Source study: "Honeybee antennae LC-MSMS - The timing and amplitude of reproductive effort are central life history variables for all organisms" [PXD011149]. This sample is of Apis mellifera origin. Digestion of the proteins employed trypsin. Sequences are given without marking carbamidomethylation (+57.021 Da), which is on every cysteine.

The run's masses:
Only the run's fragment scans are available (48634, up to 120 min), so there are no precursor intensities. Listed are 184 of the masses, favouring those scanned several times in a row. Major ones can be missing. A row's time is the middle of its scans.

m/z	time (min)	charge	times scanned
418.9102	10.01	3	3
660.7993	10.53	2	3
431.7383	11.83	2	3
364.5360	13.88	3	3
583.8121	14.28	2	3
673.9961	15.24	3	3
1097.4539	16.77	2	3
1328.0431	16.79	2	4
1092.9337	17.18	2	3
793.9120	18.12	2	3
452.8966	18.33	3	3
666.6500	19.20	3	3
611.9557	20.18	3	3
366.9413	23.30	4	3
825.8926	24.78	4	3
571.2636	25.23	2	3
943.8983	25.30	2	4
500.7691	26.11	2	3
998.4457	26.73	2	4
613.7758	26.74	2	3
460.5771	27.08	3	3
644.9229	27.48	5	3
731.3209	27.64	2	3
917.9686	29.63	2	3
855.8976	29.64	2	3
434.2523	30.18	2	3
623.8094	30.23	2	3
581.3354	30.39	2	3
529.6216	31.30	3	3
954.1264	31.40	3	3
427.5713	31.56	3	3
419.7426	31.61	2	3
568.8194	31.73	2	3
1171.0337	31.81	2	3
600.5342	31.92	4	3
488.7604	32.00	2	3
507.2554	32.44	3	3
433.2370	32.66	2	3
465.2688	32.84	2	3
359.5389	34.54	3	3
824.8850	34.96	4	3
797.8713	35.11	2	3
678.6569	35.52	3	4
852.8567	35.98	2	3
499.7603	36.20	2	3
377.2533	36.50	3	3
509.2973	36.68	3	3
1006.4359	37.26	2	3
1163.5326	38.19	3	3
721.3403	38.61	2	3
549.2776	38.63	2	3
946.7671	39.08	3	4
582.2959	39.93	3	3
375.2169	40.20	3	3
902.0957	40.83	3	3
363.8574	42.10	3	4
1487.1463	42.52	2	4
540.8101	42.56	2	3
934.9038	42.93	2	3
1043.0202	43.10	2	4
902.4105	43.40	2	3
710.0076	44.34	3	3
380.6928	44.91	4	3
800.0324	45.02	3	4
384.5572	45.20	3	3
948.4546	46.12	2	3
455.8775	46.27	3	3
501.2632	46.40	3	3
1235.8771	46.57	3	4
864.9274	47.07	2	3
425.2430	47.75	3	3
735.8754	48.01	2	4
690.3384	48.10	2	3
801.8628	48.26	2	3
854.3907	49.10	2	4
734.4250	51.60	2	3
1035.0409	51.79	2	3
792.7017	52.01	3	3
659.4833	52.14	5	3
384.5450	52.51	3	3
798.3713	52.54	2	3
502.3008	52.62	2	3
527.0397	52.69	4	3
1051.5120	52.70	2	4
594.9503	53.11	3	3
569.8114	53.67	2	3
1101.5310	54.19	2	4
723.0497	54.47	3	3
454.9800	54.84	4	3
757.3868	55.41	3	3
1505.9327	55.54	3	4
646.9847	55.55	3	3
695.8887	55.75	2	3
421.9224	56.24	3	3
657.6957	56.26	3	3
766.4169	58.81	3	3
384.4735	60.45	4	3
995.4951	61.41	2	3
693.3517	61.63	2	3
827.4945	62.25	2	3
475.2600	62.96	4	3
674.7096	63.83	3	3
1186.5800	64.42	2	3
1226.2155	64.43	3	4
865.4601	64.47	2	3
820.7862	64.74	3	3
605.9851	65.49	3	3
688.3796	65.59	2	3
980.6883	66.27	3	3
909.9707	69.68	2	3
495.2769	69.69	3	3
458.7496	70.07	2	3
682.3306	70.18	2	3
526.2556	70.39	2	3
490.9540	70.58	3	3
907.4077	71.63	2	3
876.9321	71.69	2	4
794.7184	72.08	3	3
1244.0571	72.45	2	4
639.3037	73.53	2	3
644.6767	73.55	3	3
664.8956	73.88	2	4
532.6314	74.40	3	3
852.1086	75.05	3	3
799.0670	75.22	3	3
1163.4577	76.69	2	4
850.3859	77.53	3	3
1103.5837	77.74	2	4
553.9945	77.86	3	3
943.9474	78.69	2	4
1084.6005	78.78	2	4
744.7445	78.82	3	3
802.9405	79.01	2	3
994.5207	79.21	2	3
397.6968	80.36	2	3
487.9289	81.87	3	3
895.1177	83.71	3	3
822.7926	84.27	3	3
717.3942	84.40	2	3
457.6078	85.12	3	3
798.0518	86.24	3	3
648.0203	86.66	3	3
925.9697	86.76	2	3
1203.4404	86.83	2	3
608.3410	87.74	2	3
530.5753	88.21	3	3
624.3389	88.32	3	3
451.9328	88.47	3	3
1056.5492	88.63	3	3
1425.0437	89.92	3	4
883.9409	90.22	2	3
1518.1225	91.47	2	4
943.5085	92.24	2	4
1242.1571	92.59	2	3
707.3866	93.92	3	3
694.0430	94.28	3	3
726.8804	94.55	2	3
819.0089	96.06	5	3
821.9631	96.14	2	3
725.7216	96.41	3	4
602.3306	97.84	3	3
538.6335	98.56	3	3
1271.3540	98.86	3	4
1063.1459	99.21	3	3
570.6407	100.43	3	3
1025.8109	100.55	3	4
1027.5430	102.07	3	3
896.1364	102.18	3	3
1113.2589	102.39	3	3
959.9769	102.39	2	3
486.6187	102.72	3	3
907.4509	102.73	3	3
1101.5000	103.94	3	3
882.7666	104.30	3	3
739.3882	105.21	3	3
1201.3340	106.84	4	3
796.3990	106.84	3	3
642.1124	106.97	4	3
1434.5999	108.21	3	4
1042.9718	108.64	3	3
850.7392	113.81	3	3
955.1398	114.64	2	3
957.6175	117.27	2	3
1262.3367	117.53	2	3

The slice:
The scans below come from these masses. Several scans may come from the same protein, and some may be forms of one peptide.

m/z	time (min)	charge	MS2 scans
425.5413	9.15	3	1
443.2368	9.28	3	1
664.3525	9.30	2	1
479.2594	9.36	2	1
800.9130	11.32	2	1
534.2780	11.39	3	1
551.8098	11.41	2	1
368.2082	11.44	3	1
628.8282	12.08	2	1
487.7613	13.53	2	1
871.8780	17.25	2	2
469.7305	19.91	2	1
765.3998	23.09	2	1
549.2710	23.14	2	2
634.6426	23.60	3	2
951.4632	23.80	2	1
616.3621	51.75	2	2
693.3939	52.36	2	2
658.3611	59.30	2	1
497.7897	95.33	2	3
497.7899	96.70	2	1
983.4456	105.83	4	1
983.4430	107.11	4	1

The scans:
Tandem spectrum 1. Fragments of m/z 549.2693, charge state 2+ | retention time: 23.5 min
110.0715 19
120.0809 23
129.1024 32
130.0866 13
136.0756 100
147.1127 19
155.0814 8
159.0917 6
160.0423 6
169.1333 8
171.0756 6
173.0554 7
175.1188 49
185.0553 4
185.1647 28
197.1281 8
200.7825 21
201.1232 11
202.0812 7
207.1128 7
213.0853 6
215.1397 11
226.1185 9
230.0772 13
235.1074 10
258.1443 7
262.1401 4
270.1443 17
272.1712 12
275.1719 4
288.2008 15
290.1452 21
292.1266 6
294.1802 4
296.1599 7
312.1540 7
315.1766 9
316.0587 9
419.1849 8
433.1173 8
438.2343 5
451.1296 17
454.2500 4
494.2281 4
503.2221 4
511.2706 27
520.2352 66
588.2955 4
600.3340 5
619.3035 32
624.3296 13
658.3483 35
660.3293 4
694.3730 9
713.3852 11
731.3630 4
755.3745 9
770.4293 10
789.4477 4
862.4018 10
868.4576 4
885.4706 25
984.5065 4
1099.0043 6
Peak labels: 147.1127 -> y1 +K | 275.1719 -> y2 +Q | 438.2343 -> y3 +Y | 624.3296 -> y5 +SV | 755.3745 -> y6 +M | 868.4576 -> y7 +I | 230.0772 -> b2 +ND | 129.1024 -> y1-H2O | 130.0866 -> y1-NH3 | 258.1443 -> y2-NH3 | 202.0812 -> a2 | 136.0756 -> imm(Y)
Best hit: NDIMSVYQK
P(correct): 0.99

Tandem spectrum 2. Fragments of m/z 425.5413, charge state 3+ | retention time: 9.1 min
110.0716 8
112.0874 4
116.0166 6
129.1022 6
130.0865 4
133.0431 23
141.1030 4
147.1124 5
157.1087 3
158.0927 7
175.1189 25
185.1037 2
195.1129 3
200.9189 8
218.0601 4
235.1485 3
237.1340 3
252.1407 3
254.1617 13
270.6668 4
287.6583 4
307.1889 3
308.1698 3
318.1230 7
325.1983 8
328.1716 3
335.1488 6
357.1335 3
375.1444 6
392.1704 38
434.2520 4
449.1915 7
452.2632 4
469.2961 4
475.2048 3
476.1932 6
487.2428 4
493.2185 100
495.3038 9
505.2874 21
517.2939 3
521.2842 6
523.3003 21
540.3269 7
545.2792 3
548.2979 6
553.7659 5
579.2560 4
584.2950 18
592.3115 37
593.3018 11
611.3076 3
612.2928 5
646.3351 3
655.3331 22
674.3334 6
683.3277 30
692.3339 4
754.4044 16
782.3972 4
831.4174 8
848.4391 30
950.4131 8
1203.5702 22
Peak labels: 175.1189 -> y1 +R | 335.1488 -> y2 +C | 392.1704 -> y3 +G | 493.2185 -> y4 +T | 950.4131 -> y8 | 553.7659 -> y9^2 +R | 1203.5702 -> y10 +P | 325.1983 -> b3 +APR | 523.3003 -> b5 +PT | 683.3277 -> b6 +C | 782.3972 -> b7 +V | 157.1087 -> y1-H2O | 158.0927 -> y1-NH3 | 318.1230 -> y2-NH3 | 375.1444 -> y3-NH3 | 475.2048 -> y4-H2O | 476.1932 -> y4-NH3 | 307.1889 -> b3-H2O | 308.1698 -> b3-NH3 | 505.2874 -> b5-H2O | 141.1030 -> a2 | 495.3038 -> a5 | 655.3331 -> a6 | 754.4044 -> a7 | 218.0601 -> int(GC) | 254.1617 -> int(PR) | 452.2632 -> int(PRPT) | 612.2928 -> int(PRPTC) | 112.0874 -> imm(R-NH3) | 133.0431 -> imm(C(cam))
Best hit: APRPTCVTGCR
P(correct): 0.99

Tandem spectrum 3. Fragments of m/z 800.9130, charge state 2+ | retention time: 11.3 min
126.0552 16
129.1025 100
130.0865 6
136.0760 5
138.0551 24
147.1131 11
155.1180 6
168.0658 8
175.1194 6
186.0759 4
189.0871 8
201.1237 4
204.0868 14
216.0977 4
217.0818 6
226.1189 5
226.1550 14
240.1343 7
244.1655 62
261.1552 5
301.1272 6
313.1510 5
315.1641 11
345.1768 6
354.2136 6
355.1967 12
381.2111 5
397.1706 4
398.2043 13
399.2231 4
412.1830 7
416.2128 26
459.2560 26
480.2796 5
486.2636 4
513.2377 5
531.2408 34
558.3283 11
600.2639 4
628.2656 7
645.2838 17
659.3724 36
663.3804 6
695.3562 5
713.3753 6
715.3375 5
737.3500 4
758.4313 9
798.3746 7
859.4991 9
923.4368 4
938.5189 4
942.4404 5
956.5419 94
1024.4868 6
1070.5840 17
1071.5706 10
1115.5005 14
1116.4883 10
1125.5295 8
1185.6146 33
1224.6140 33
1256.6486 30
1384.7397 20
Peak labels: 147.1131 -> y1 +K | 244.1655 -> y2 +P | 459.2560 -> y4 +SQ | 558.3283 -> y5 +V | 659.3724 -> y6 +T | 956.5419 -> y9 +PTV | 1070.5840 -> y10 +N | 1185.6146 -> y11 +D | 1256.6486 -> y12 +A | 1384.7397 -> y13 +K | 217.0818 -> b2 +SE | 345.1768 -> b3 +K | 416.2128 -> b4 +A | 531.2408 -> b5 +D | 645.2838 -> b6 +N | 129.1025 -> y1-H2O | 130.0865 -> y1-NH3 | 226.1550 -> y2-H2O | 354.2136 -> y3-H2O | 355.1967 -> y3-NH3 | 398.2043 -> b4-H2O | 189.0871 -> a2 | 201.1237 -> int(TV) | 216.0977 -> int(SQ) | 226.1189 -> int(QP) | 313.1510 -> int(NPT) | 315.1641 -> int(KAD) | 399.2231 -> int(PTVT)
Best hit: SEKADNPTVTVSQPK
P(correct): 0.99

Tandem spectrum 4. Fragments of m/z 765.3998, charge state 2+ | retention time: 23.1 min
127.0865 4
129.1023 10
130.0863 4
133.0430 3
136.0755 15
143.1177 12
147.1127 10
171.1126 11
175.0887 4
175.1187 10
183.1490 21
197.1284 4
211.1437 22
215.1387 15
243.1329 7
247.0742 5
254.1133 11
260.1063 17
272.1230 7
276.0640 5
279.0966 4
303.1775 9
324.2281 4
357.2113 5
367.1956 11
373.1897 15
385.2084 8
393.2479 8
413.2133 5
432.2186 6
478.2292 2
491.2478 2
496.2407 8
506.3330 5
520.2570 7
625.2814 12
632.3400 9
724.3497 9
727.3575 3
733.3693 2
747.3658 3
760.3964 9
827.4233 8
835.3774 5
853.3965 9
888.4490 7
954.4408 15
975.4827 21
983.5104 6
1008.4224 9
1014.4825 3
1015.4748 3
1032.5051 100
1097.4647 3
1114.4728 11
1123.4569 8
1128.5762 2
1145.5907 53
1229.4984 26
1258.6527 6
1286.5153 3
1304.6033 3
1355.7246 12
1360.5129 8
Peak labels: 175.1187 -> y1 +R | 303.1775 -> y2 +Q | 432.2186 -> y3 +E | 632.3400 -> y5 +SI | 760.3964 -> y6 +Q | 888.4490 -> y7 +Q | 975.4827 -> y8 +S | 1032.5051 -> y9 +G | 1145.5907 -> y10 +L | 1355.7246 -> y12 +PL | 272.1230 -> b3 +SSP | 385.2084 -> b4 +L | 1014.4825 -> y9-H2O | 1015.4748 -> y9-NH3 | 1128.5762 -> y10-NH3 | 254.1133 -> b3-H2O | 367.1956 -> b4-H2O | 357.2113 -> a4 | 183.1490 -> int(PL-CO) | 211.1437 -> int(PL) | 215.1387 -> int(IE-CO) | 243.1329 -> int(IE) | 324.2281 -> int(PLL)
Best hit: SSPLLGSQQSIEQR
P(correct): 0.99
Apparently also in the isolation window: VAMDCTEVEEGYK (2+), giving 147.1127 -> y1 | 171.1126 -> b2 | 496.2407 -> y4 | 625.2814 -> y5 | 724.3497 -> y6 | 853.3965 -> y7 | 954.4408 -> y8 | 1114.4728 -> y9 | 1229.4984 -> y10

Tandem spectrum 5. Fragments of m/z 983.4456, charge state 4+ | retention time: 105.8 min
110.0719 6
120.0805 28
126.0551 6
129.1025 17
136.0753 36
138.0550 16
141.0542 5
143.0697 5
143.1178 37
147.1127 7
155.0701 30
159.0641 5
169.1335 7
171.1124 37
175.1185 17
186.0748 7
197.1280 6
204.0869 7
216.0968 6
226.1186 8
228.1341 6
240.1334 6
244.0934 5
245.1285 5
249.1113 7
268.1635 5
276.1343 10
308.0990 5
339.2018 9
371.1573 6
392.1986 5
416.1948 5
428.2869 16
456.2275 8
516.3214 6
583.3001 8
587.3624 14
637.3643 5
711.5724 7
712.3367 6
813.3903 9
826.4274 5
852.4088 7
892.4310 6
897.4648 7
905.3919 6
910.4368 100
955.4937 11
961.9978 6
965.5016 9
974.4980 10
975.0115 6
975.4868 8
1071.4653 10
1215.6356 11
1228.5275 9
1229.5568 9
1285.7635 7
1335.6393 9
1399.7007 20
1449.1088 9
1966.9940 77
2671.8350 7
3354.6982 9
Peak labels: 175.1185 -> y1 +R | 583.3001 -> y4 +FNF | 712.3367 -> y5 +E | 813.3903 -> y6 +T | 910.4368 -> y7 +P | 1228.5275 -> y10 +GTC | 1449.1088 -> y25^2 | 171.1124 -> b2 +AV | 892.4310 -> y7-H2O | 339.2018 -> b4-H2O | 143.1178 -> a2 | 110.0719 -> imm(H) | 120.0805 -> imm(F)
Best hit: AVVSMFQSAIMQDSGSTIHHETDVMGTCPTEFNFR
P(correct): 0.60

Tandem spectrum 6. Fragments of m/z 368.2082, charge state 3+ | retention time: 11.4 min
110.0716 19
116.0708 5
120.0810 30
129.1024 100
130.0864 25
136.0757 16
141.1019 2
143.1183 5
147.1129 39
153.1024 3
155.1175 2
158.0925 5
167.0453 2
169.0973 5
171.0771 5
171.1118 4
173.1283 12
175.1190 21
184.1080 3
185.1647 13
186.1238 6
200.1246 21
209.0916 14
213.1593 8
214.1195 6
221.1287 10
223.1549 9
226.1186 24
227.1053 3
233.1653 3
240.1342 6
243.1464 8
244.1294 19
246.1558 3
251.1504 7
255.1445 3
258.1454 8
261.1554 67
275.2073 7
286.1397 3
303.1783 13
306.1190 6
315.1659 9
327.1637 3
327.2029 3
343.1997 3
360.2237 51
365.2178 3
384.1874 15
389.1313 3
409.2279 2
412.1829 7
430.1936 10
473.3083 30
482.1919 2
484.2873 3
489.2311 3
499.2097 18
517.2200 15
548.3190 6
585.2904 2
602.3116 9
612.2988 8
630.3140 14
Peak labels: 147.1129 -> y1 +K | 261.1554 -> y2 +N | 360.2237 -> y3 +V | 473.3083 -> y4 +I | 258.1454 -> b2 +KE | 315.1659 -> b3 +G | 430.1936 -> b4 +D | 517.2200 -> b5 +S | 630.3140 -> b6 +L | 129.1024 -> y1-H2O | 130.0864 -> y1-NH3 | 243.1464 -> y2-H2O | 244.1294 -> y2-NH3 | 343.1997 -> y3-NH3 | 240.1342 -> b2-H2O | 412.1829 -> b4-H2O | 499.2097 -> b5-H2O | 612.2988 -> b6-H2O | 489.2311 -> a5 | 602.3116 -> a6 | 185.1647 -> int(IV-CO) | 186.1238 -> int(VN-CO) | 213.1593 -> int(IV) | 214.1195 -> int(VN) | 327.2029 -> int(IVN) | 389.1313 -> int(EGDS)
Best hit: KEGDSLIVNK
P(correct): 0.99

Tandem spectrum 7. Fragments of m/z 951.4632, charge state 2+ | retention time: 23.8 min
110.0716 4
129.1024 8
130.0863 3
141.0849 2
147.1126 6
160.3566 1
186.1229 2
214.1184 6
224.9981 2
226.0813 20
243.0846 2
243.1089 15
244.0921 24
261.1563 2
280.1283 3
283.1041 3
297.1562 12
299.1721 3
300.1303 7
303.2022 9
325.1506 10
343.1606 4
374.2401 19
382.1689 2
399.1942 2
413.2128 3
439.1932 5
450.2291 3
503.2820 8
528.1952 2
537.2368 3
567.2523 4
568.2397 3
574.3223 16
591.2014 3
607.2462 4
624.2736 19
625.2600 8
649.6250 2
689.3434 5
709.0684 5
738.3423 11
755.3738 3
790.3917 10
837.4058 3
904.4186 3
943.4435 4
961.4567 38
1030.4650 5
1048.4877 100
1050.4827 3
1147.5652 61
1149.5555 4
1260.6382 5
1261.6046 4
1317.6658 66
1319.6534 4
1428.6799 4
Peak labels: 147.1126 -> y1 +K | 303.2022 -> y3 +GV | 374.2401 -> y4 +A | 503.2820 -> y5 +E | 574.3223 -> y6 +A | 689.3434 -> y7 +D | 790.3917 -> y8 +T | 961.4567 -> y10 +GN | 1048.4877 -> y11 +S | 1147.5652 -> y12 +V | 1260.6382 -> y13 +L | 1317.6658 -> y14 +G | 244.0921 -> b2 +EN | 343.1606 -> b3 +V | 755.3738 -> b7 | 129.1024 -> y1-H2O | 130.0863 -> y1-NH3 | 943.4435 -> y10-H2O | 226.0813 -> b2-H2O | 325.1506 -> b3-H2O | 439.1932 -> b4-H2O | 567.2523 -> b5-H2O | 568.2397 -> b5-NH3 | 624.2736 -> b6-H2O | 625.2600 -> b6-NH3 | 738.3423 -> b7-NH3 | 837.4058 -> b8-NH3 | 186.1229 -> int(NV-CO) | 214.1184 -> int(NV) | 243.1089 -> int(NQ) | 299.1721 -> int(QGL) | 300.1303 -> int(NQG) | 413.2128 -> int(NQGL)
Best hit: ENVNQGLVSGNTDAEAGVK
P(correct): 0.99

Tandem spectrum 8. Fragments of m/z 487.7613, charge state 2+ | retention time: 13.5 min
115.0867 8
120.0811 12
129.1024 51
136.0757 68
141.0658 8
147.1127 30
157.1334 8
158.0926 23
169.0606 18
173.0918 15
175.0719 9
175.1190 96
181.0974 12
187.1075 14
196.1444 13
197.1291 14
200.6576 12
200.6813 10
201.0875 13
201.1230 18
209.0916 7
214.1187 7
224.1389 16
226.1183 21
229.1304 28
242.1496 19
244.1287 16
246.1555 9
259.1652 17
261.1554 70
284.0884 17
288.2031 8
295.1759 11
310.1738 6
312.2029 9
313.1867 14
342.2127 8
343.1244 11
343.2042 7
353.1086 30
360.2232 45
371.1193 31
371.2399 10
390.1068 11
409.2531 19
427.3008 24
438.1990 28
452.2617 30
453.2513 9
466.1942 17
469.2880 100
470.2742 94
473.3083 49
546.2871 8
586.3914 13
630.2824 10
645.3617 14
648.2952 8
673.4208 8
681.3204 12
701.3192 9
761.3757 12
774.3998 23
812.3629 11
Compared with scan 6, the neutral mass is about 128.09 Da lighter. Shared peaks include that scan's y1, y2, y3 and y4.
Peak labels: 147.1127 -> y1 +K | 261.1554 -> y2 +N | 360.2232 -> y3 +V | 473.3083 -> y4 +I | 586.3914 -> y5 +L | 673.4208 -> y6 +S | 129.1024 -> y1-H2O | 244.1287 -> y2-NH3 | 342.2127 -> y3-H2O | 169.0606 -> b2-H2O | 284.0884 -> b3-H2O | 371.1193 -> b4-H2O
Best hit: EGDSLIVNK
P(correct): 0.99

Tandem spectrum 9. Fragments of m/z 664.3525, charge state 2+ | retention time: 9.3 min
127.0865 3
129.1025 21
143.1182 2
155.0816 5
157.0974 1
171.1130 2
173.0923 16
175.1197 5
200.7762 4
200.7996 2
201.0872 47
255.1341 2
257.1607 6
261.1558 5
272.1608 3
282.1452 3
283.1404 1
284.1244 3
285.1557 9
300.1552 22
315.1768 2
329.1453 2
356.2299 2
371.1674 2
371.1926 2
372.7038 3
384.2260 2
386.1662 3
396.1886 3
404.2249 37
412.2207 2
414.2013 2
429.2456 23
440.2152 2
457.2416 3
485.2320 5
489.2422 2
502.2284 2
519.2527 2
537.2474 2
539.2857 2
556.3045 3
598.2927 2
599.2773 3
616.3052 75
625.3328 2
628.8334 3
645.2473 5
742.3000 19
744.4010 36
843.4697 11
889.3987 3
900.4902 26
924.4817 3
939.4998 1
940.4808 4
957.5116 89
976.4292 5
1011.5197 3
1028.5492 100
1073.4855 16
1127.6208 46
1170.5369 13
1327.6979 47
Peak labels: 175.1197 -> y1 +R | 404.2249 -> y4 +AAS | 519.2527 -> y5 +D | 616.3052 -> y6 +P | 744.4010 -> y7 +K | 372.7038 -> y7^2 | 843.4697 -> y8 +V | 900.4902 -> y9 +G | 957.5116 -> y10 +G | 1028.5492 -> y11 +A | 1127.6208 -> y12 +V | 628.8334 -> y13^2 +E | 201.0872 -> b2 +AE | 300.1552 -> b3 +V | 371.1926 -> b4 +A | 485.2320 -> b6 +GG | 924.4817 -> b10 | 315.1768 -> y3-H2O | 502.2284 -> y5-NH3 | 598.2927 -> y6-H2O | 599.2773 -> y6-NH3 | 939.4998 -> y10-H2O | 940.4808 -> y10-NH3 | 1011.5197 -> y11-NH3 | 282.1452 -> b3-H2O | 173.0923 -> a2 | 272.1608 -> a3 | 457.2416 -> a6 | 1327.6979 -> precursor | 143.1182 -> int(VA-CO) | 171.1130 -> int(VA) | 284.1244 -> int(PDA) | 285.1557 -> int(VAGG) | 412.2207 -> int(KPDA)
Best hit: AEVAGGVKPDAASR
P(correct): 0.99
Apparently also in the isolation window: VGPPSSGNSDPANK (2+), giving 157.0974 -> b2 | 261.1558 -> y2 | 429.2456 -> y4 | 889.3987 -> y9 | 976.4292 -> y10 | 1073.4855 -> y11 | 1170.5369 -> y12

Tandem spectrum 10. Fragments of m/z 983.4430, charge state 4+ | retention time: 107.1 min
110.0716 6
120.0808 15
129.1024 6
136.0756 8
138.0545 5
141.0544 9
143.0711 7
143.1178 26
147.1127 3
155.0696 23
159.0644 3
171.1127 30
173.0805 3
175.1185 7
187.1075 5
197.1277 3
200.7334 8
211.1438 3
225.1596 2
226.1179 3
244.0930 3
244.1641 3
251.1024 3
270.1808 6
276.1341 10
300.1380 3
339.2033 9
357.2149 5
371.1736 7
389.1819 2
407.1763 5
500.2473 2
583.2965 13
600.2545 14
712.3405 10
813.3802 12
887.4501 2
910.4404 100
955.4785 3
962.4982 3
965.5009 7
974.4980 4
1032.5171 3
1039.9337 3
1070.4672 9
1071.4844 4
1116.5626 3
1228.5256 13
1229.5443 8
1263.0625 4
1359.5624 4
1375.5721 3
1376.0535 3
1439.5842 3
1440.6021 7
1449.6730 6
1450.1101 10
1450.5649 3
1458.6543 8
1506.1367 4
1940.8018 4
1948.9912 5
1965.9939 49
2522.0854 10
Peak labels: 175.1185 -> y1 +R | 583.2965 -> y4 +FNF | 712.3405 -> y5 +E | 813.3802 -> y6 +T | 910.4404 -> y7 +P | 1070.4672 -> y8 +C | 1228.5256 -> y10 +GT | 1359.5624 -> y11 +M | 1458.6543 -> y12 +V | 1940.8018 -> y16 | 171.1127 -> b2 +AV | 270.1808 -> b3 +V | 357.2149 -> b4 +S | 1440.6021 -> y25-NH3^2 | 339.2033 -> b4-H2O | 143.1178 -> a2 | 187.1075 -> int(VS) | 244.0930 -> int(QD) | 276.1341 -> int(FQ) | 389.1819 -> int(VMGT) | 407.1763 -> int(MFQ) | 110.0716 -> imm(H) | 120.0808 -> imm(F)
Best hit: AVVSMFQSAIMQDSGSTIHHETDVMGTCPTEFNFR
P(correct): 0.90

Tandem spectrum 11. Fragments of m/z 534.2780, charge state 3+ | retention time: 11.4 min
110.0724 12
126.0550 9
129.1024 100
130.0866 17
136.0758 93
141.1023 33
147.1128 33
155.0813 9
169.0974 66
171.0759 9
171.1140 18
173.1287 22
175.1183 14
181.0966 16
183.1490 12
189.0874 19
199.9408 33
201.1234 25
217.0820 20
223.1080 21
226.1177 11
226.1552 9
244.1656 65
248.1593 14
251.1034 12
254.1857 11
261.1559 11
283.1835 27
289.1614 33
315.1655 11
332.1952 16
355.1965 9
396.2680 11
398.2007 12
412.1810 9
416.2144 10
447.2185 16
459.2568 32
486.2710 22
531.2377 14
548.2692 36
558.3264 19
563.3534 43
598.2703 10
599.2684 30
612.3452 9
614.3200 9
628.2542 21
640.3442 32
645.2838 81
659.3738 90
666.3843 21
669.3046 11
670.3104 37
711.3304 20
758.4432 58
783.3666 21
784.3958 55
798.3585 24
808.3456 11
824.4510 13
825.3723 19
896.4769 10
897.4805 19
Same neutral mass as scan 3, in a different charge state and at about the same time. The peaks in common include that scan's b4, b5, b6, y1, y2, y4, y5 and y6.
Peak labels: 147.1128 -> y1 +K | 244.1656 -> y2 +P | 459.2568 -> y4 +SQ | 558.3264 -> y5 +V | 659.3738 -> y6 +T | 758.4432 -> y7 +V | 217.0820 -> b2 +SE | 416.2144 -> b4 +KA | 531.2377 -> b5 +D | 645.2838 -> b6 +N | 129.1024 -> y1-H2O | 130.0866 -> y1-NH3 | 226.1552 -> y2-H2O | 355.1965 -> y3-NH3 | 398.2007 -> b4-H2O | 628.2542 -> b6-NH3 | 825.3723 -> b8-H2O | 189.0874 -> a2 | 315.1655 -> int(KAD)
Best hit: SEKADNPTVTVSQPK
P(correct): 0.99

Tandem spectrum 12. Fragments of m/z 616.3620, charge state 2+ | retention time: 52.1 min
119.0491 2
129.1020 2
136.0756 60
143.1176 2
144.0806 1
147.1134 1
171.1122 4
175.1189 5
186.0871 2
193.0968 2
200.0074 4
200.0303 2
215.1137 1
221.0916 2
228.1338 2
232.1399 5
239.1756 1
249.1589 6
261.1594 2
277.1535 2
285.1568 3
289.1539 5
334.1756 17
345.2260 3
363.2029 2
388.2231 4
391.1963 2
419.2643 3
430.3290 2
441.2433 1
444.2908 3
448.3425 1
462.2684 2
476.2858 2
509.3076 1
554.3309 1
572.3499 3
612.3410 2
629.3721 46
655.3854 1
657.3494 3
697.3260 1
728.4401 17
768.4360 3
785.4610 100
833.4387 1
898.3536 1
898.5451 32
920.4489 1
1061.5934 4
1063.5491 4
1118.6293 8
Peak labels: 175.1189 -> y1 +R | 232.1399 -> y2 +G | 345.2260 -> y3 +I | 444.2908 -> y4 +V | 572.3499 -> y5 +Q | 629.3721 -> y6 +G | 728.4401 -> y7 +V | 785.4610 -> y8 +G | 898.5451 -> y9 +L | 1118.6293 -> y11 +GY | 171.1122 -> b2 +LG | 334.1756 -> b3 +Y | 215.1137 -> y2-NH3 | 612.3410 -> y6-NH3 | 768.4360 -> y8-NH3 | 143.1176 -> a2 | 186.0871 -> int(GQ) | 193.0968 -> int(GY-CO) | 221.0916 -> int(GY) | 228.1338 -> int(QV) | 249.1589 -> int(YL-CO) | 277.1535 -> int(YL) | 285.1568 -> int(VGQ) | 391.1963 -> int(GYLG) | 136.0756 -> imm(Y)
Best hit: LGYLGVGQVIGR
P(correct): 0.99

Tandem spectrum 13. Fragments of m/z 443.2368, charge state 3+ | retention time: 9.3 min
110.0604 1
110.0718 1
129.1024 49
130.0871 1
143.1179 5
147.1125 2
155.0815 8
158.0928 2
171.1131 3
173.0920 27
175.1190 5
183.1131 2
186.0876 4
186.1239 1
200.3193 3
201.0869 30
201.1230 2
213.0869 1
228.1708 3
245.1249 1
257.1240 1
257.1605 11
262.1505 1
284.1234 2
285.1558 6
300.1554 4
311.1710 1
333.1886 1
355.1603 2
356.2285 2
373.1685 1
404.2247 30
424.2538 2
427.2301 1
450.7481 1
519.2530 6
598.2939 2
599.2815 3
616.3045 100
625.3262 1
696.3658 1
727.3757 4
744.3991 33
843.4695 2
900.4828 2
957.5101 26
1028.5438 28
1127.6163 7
The same neutral mass as scan 9, at another charge and at about the same time. Shared peaks include scan 9's y5, y6, y7, y8, y9, y10, y11 and y12.
Peak labels: 175.1190 -> y1 +R | 262.1505 -> y2 +S | 333.1886 -> y3 +A | 404.2247 -> y4 +A | 519.2530 -> y5 +D | 616.3045 -> y6 +P | 744.3991 -> y7 +K | 843.4695 -> y8 +V | 900.4828 -> y9 +G | 450.7481 -> y9^2 | 957.5101 -> y10 +G | 1028.5438 -> y11 +A | 1127.6163 -> y12 +V | 201.0869 -> b2 +AE | 300.1554 -> b3 +V | 158.0928 -> y1-NH3 | 245.1249 -> y2-NH3 | 598.2939 -> y6-H2O | 599.2815 -> y6-NH3 | 727.3757 -> y7-NH3 | 173.0920 -> a2 | 143.1179 -> int(VA-CO) | 171.1131 -> int(VA) | 186.0876 -> int(AGG) | 213.0869 -> int(PD) | 228.1708 -> int(VK) | 284.1234 -> int(PDA) | 285.1558 -> int(VAGG) | 355.1603 -> int(PDAA)
Best hit: AEVAGGVKPDAASR
P(correct): 0.99

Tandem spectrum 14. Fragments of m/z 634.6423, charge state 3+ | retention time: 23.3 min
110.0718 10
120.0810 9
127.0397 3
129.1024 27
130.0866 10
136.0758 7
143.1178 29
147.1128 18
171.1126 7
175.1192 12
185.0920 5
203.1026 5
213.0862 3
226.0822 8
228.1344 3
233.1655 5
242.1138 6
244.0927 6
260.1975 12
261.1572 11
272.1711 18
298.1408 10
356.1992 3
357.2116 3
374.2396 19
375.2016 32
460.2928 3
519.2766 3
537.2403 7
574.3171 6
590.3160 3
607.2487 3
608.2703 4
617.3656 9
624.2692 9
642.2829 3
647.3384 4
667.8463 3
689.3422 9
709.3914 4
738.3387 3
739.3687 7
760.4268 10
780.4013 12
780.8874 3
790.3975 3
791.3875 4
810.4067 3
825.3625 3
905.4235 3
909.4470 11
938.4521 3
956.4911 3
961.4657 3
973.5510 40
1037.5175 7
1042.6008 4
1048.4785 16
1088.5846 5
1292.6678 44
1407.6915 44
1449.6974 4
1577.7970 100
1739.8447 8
Same neutral mass as scan 7, at another charge. Recurring here: scan 7's b2, y1, y4, y6, y7, y8, y10 and y11.
Peak labels: 147.1128 -> y1 +K | 374.2396 -> y4 +AGV | 574.3171 -> y6 +AE | 689.3422 -> y7 +D | 790.3975 -> y8 +T | 961.4657 -> y10 +GN | 1048.4785 -> y11 +S | 780.4013 -> y16^2 | 244.0927 -> b2 +EN | 642.2829 -> b6 | 129.1024 -> y1-H2O | 130.0866 -> y1-NH3 | 357.2116 -> y4-NH3 | 226.0822 -> b2-H2O | 624.2692 -> b6-H2O | 738.3387 -> b7-NH3
Best hit: ENVNQGLVSGNTDAEAGVK
P(correct): 0.99

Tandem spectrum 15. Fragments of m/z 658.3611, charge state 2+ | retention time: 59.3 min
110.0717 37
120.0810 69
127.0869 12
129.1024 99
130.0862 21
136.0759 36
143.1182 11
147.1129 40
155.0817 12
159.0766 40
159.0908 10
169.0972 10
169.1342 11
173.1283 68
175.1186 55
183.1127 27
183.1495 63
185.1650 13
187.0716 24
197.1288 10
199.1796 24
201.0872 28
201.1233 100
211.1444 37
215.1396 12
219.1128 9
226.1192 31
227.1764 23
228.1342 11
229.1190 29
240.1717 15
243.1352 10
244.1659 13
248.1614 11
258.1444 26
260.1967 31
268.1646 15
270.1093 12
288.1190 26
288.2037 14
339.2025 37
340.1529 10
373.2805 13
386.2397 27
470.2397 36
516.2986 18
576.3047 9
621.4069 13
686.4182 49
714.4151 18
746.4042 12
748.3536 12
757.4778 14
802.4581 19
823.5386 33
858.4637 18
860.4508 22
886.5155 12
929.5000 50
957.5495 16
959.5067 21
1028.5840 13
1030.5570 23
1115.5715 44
Peak labels: 147.1129 -> y1 +K | 260.1967 -> y2 +I | 373.2805 -> y3 +L | 757.4778 -> y7 | 886.5155 -> y8 +E | 957.5495 -> y9 +A | 1028.5840 -> y10 +A | 159.0766 -> b2 +TG | 288.1190 -> b3 +E | 129.1024 -> y1-H2O | 130.0862 -> y1-NH3 | 270.1093 -> b3-H2O
Best hit: TGEAAEVGVELIK
P(correct): 0.90

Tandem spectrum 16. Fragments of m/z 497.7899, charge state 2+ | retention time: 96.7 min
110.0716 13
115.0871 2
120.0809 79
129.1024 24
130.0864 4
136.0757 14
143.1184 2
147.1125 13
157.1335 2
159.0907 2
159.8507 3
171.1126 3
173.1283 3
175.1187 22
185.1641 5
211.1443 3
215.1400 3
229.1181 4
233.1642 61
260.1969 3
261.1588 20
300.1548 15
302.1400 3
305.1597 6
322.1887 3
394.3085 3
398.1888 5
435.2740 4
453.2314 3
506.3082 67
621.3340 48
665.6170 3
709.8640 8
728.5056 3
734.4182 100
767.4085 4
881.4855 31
Peak labels: 175.1187 -> y1 +R | 322.1887 -> y2 +F | 435.2740 -> y3 +L | 506.3082 -> y4 +A | 621.3340 -> y5 +D | 734.4182 -> y6 +L | 881.4855 -> y7 +F | 261.1588 -> b2 +LF | 305.1597 -> y2-NH3 | 233.1642 -> a2 | 229.1181 -> int(LD) | 300.1548 -> int(LDA) | 120.0809 -> imm(F)
Best hit: LFLDALFR
P(correct): 0.99

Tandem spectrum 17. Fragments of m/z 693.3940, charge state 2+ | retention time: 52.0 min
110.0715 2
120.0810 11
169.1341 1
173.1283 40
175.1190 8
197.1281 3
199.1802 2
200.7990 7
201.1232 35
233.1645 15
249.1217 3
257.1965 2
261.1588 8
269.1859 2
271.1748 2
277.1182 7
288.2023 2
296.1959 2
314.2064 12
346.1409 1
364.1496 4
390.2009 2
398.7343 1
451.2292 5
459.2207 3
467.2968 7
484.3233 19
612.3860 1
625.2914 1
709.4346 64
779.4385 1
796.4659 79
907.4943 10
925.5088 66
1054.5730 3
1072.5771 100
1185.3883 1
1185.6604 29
Peak labels: 175.1190 -> y1 +R | 288.2023 -> y2 +L | 484.3233 -> y4 +PV | 612.3860 -> y5 +Q | 709.4346 -> y6 +P | 796.4659 -> y7 +S | 398.7343 -> y7^2 | 925.5088 -> y8 +E | 1072.5771 -> y9 +F | 1185.6604 -> y10 +I | 201.1232 -> b2 +SI | 314.2064 -> b3 +I | 271.1748 -> y2-NH3 | 467.2968 -> y4-NH3 | 779.4385 -> y7-NH3 | 907.4943 -> y8-H2O | 1054.5730 -> y9-H2O | 296.1959 -> b3-H2O | 173.1283 -> a2 | 169.1341 -> int(PV-CO) | 197.1281 -> int(PV) | 233.1645 -> int(IF-CO) | 249.1217 -> int(FE-CO) | 261.1588 -> int(IF) | 277.1182 -> int(FE) | 346.1409 -> int(FES-H2O) | 364.1496 -> int(FES) | 390.2009 -> int(IFE) | 120.0810 -> imm(F)
Best hit: SIIFESPQPVLR
P(correct): 0.99

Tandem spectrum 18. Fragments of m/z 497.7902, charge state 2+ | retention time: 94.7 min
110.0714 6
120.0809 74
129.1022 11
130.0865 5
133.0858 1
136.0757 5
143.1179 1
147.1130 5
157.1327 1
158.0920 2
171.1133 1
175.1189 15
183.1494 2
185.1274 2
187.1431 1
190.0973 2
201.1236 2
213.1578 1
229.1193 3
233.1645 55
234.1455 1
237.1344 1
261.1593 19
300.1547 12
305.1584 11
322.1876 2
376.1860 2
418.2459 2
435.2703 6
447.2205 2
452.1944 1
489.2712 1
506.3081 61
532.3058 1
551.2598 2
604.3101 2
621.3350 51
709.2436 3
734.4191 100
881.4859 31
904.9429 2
Same precursor as scan 16, but 2 min earlier. Shared peaks include scan 16's b2, y1, y2, y3, y4, y5, y6 and y7.
Peak labels: 175.1189 -> y1 +R | 322.1876 -> y2 +F | 435.2703 -> y3 +L | 506.3081 -> y4 +A | 621.3350 -> y5 +D | 734.4191 -> y6 +L | 881.4859 -> y7 +F | 261.1593 -> b2 +LF | 489.2712 -> b4 +LD | 158.0920 -> y1-NH3 | 305.1584 -> y2-NH3 | 418.2459 -> y3-NH3 | 604.3101 -> y5-NH3 | 233.1645 -> a2 | 157.1327 -> int(AL-CO) | 185.1274 -> int(AL) | 201.1236 -> int(LD-CO) | 229.1193 -> int(LD) | 300.1547 -> int(LDA) | 376.1860 -> int(FLD) | 447.2205 -> int(FLDA) | 120.0809 -> imm(F)
Best hit: LFLDALFR
P(correct): 0.99

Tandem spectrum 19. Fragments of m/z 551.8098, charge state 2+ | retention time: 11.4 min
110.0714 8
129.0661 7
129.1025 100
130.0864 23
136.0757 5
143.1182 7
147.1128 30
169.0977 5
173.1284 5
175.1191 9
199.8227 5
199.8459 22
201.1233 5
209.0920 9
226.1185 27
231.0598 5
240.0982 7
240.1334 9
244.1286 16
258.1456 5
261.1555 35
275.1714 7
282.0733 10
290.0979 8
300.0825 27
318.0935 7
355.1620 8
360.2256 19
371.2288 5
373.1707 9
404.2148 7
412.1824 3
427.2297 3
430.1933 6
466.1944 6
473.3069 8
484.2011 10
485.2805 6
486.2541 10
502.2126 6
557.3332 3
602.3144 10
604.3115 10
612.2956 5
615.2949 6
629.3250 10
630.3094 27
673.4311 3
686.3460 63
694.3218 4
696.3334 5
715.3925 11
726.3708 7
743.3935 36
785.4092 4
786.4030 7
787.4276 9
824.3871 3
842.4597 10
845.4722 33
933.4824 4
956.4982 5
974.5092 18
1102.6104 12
The same neutral mass as scan 6, in a different charge state and at about the same time. The peaks in common include scan 6's b2, b4, b6, y1, y2, y3 and y4.
Peak labels: 147.1128 -> y1 +K | 261.1555 -> y2 +N | 360.2256 -> y3 +V | 473.3069 -> y4 +I | 673.4311 -> y6 +SL | 845.4722 -> y8 +GD | 974.5092 -> y9 +E | 258.1456 -> b2 +KE | 430.1933 -> b4 +GD | 630.3094 -> b6 +SL | 743.3935 -> b7 +I | 842.4597 -> b8 +V | 956.4982 -> b9 +N | 129.1025 -> y1-H2O | 130.0864 -> y1-NH3 | 244.1286 -> y2-NH3 | 240.1334 -> b2-H2O | 412.1824 -> b4-H2O | 612.2956 -> b6-H2O | 726.3708 -> b7-NH3 | 602.3144 -> a6 | 1102.6104 -> precursor | 373.1707 -> int(GDSL)
Best hit: KEGDSLIVNK
P(correct): 0.99

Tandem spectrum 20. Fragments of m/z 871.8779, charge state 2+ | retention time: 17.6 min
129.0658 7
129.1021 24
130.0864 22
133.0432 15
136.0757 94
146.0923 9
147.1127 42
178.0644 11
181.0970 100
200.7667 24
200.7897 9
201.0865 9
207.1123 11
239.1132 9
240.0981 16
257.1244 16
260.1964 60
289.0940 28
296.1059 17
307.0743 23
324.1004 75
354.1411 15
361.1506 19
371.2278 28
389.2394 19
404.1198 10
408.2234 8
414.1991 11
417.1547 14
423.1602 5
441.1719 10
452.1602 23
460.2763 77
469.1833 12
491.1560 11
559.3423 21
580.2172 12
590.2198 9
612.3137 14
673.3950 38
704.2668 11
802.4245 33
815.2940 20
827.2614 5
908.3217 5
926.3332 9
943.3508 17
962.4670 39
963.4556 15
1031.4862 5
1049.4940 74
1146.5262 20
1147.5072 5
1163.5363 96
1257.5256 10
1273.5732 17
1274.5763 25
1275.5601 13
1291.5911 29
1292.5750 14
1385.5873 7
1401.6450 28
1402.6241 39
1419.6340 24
Peak labels: 147.1127 -> y1 +K | 260.1964 -> y2 +I | 389.2394 -> y3 +E | 460.2763 -> y4 +A | 559.3423 -> y5 +V | 802.4245 -> y7 +EN | 962.4670 -> y8 +C | 1049.4940 -> y9 +S | 1163.5363 -> y10 +N | 1291.5911 -> y11 +Q | 324.1004 -> b2 +YC | 452.1602 -> b3 +Q | 580.2172 -> b4 +Q | 129.1021 -> y1-H2O | 130.0864 -> y1-NH3 | 371.2278 -> y3-H2O | 1031.4862 -> y9-H2O | 1273.5732 -> y11-H2O | 1274.5763 -> y11-NH3 | 1401.6450 -> y12-H2O | 1402.6241 -> y12-NH3 | 296.1059 -> a2 | 201.0865 -> int(AE) | 257.1244 -> int(QQ) | 289.0940 -> int(CQ) | 404.1198 -> int(CEN) | 414.1991 -> int(ENVA) | 417.1547 -> int(CQQ) | 491.1560 -> int(NSCE) | 133.0432 -> imm(C(cam)) | 136.0757 -> imm(Y)
Best hit: YCQQNSCENVAEIK
P(correct): 0.99

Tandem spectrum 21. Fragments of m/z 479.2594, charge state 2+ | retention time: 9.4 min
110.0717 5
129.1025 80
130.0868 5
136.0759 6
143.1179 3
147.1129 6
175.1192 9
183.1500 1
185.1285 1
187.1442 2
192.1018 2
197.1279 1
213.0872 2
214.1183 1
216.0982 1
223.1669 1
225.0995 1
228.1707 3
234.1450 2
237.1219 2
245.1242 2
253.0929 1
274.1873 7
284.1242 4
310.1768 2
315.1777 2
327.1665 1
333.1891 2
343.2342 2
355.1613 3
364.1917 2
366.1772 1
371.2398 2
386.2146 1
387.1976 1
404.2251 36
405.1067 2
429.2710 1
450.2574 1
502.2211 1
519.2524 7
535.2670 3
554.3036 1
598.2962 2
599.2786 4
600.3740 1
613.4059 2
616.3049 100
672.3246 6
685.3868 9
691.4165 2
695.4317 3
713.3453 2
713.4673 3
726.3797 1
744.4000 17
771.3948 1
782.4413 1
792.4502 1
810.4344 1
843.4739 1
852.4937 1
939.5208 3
Relative to scan 13, the neutral mass is about 370.18 Da lighter. Recurring here: that scan's y1, y3, y4, y5, y6, y7 and y8.
Peak labels: 175.1192 -> y1 +R | 333.1891 -> y3 +AS | 404.2251 -> y4 +A | 519.2524 -> y5 +D | 616.3049 -> y6 +P | 744.4000 -> y7 +K | 843.4739 -> y8 +V | 214.1183 -> b3 +GGV | 245.1242 -> y2-NH3 | 315.1777 -> y3-H2O | 386.2146 -> y4-H2O | 387.1976 -> y4-NH3 | 502.2211 -> y5-NH3 | 598.2962 -> y6-H2O | 599.2786 -> y6-NH3 | 364.1917 -> y7-NH3^2 | 213.0872 -> int(PD) | 228.1707 -> int(VK) | 284.1242 -> int(PDA) | 355.1613 -> int(PDAA)
Best hit: GGVKPDAASR
P(correct): 0.99

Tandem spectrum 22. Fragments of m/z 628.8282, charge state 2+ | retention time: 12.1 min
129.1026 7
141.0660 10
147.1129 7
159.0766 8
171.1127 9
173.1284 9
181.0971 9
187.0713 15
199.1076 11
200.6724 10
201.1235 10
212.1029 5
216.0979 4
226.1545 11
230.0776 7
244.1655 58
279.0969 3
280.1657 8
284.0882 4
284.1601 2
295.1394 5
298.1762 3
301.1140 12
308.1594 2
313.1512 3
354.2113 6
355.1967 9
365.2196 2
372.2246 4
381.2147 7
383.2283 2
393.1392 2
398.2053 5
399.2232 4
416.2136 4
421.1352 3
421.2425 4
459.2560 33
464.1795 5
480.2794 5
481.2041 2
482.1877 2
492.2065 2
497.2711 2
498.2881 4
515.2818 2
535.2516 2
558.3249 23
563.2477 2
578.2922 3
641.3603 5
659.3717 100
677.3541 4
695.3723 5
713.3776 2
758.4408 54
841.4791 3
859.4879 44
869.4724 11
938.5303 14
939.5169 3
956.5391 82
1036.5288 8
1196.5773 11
Relative to scan 3, the neutral mass is about 344.17 Da lighter. Recurring here: that scan's y1, y2, y4, y5, y6 and y9. Shifted by that mass: scan 3's b5 to 187.0713 (b2 here), b6 to 301.1140 (b3 here).
Peak labels: 147.1129 -> y1 +K | 244.1655 -> y2 +P | 372.2246 -> y3 +Q | 459.2560 -> y4 +S | 558.3249 -> y5 +V | 659.3717 -> y6 +T | 758.4408 -> y7 +V | 859.4879 -> y8 +T | 956.5391 -> y9 +P | 187.0713 -> b2 +AD | 301.1140 -> b3 +N | 129.1026 -> y1-H2O | 226.1545 -> y2-H2O | 354.2113 -> y3-H2O | 355.1967 -> y3-NH3 | 641.3603 -> y6-H2O | 841.4791 -> y8-H2O | 421.2425 -> y8-H2O^2 | 938.5303 -> y9-H2O | 939.5169 -> y9-NH3 | 284.0882 -> b3-NH3 | 481.2041 -> b5-H2O | 482.1877 -> b5-NH3 | 159.0766 -> a2 | 171.1127 -> int(PT-CO) | 173.1284 -> int(TV-CO) | 181.0971 -> int(PT-H2O) | 199.1076 -> int(PT) | 201.1235 -> int(TV) | 212.1029 -> int(NP) | 216.0979 -> int(SQ) | 230.0776 -> int(DN) | 280.1657 -> int(PTV-H2O) | 295.1394 -> int(NPT-H2O) | 298.1762 -> int(PTV) | 313.1512 -> int(NPT) | 399.2232 -> int(PTVT) | 416.2136 -> int(TVSQ) | 498.2881 -> int(PTVTV)
Best hit: ADNPTVTVSQPK
P(correct): 0.99

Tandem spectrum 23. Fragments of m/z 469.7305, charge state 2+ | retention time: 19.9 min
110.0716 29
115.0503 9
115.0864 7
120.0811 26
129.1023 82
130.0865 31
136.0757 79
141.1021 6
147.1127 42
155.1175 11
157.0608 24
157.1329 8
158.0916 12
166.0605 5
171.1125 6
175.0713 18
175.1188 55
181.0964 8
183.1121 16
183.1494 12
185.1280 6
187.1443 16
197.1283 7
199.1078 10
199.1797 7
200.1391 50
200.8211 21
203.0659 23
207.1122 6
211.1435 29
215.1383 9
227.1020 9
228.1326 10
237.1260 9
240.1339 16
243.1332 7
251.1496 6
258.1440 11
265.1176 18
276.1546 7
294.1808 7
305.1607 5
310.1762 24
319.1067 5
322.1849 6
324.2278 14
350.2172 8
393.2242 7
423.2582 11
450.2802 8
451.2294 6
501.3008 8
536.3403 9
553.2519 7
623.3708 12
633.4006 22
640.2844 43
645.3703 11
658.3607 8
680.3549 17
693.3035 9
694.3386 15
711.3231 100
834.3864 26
Peak labels: 175.1188 -> y1 +R | 322.1849 -> y2 +F | 393.2242 -> y3 +A | 553.2519 -> y4 +C | 640.2844 -> y5 +S | 711.3231 -> y6 +A | 228.1326 -> b2 +NL | 158.0916 -> y1-NH3 | 305.1607 -> y2-NH3 | 693.3035 -> y6-H2O | 200.1391 -> a2 | 319.1067 -> int(ASC) | 120.0811 -> imm(F)
Best hit: NLASCAFR
P(correct): 0.99

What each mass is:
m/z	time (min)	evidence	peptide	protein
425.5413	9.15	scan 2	APRPTCVTGCR	Apolipophorins (A0A7M7SQ18)
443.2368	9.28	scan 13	AEVAGGVKPDAASR	Apolipophorins (A0A7M7SQ18)
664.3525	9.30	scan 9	AEVAGGVKPDAASR	Apolipophorins (A0A7M7SQ18)
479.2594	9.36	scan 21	GGVKPDAASR	Apolipophorins (A0A7M7SQ18)
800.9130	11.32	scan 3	SEKADNPTVTVSQPK	Apolipophorins (A0A7M7SQ18)
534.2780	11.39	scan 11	SEKADNPTVTVSQPK	Apolipophorins (A0A7M7SQ18)
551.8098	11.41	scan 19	KEGDSLIVNK	Apolipophorins (A0A7M7SQ18)
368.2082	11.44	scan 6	KEGDSLIVNK	Apolipophorins (A0A7M7SQ18)
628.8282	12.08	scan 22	ADNPTVTVSQPK	Apolipophorins (A0A7M7SQ18)
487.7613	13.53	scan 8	EGDSLIVNK	Apolipophorins (A0A7M7SQ18)
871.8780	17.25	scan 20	YCQQNSCENVAEIK	Apolipophorins (A0A7M7SQ18)
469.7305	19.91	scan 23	NLASCAFR	Apolipophorins (A0A7M7SQ18)
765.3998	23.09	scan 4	SSPLLGSQQSIEQR	Apolipophorins (A0A7M7SQ18)
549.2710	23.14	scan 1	NDIMSVYQK	Apolipophorins (A0A7M7SQ18)
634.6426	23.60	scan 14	ENVNQGLVSGNTDAEAGVK	Apolipophorins (A0A7M7SQ18)
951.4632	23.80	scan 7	ENVNQGLVSGNTDAEAGVK	Apolipophorins (A0A7M7SQ18)
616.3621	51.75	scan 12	LGYLGVGQVIGR	Apolipophorins (A0A7M7SQ18)
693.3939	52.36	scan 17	SIIFESPQPVLR	Apolipophorins (A0A7M7SQ18)
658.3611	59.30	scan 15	TGEAAEVGVELIK	Apolipophorins (A0A7M7SQ18)
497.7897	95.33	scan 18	LFLDALFR	Apolipophorins (A0A7M7SQ18)
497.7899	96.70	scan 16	LFLDALFR	Apolipophorins (A0A7M7SQ18)
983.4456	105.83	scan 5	AVVSMFQSAIMQDSGSTIHHETDVMGTCPTEFNFR (uncertain)	Apolipophorins (A0A7M7SQ18), if the peptide is right
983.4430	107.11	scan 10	AVVSMFQSAIMQDSGSTIHHETDVMGTCPTEFNFR	Apolipophorins (A0A7M7SQ18)

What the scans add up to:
- Scans 1, 2, 3, 4, 6, 7, 8, 9, 10, 11, 12, 13, 14, 15, 16, 17, 18, 19, 20, 21, 22 and 23: 17 peptides of Apolipophorins (LOC408961, A0A7M7SQ18). These scans cover residues 25-35, 139-183, 186-226, 265-291, 306-319, 333-341, 352-359, 362-374 and 417-442 of its 3382 residues. Scan 5 may belong here too.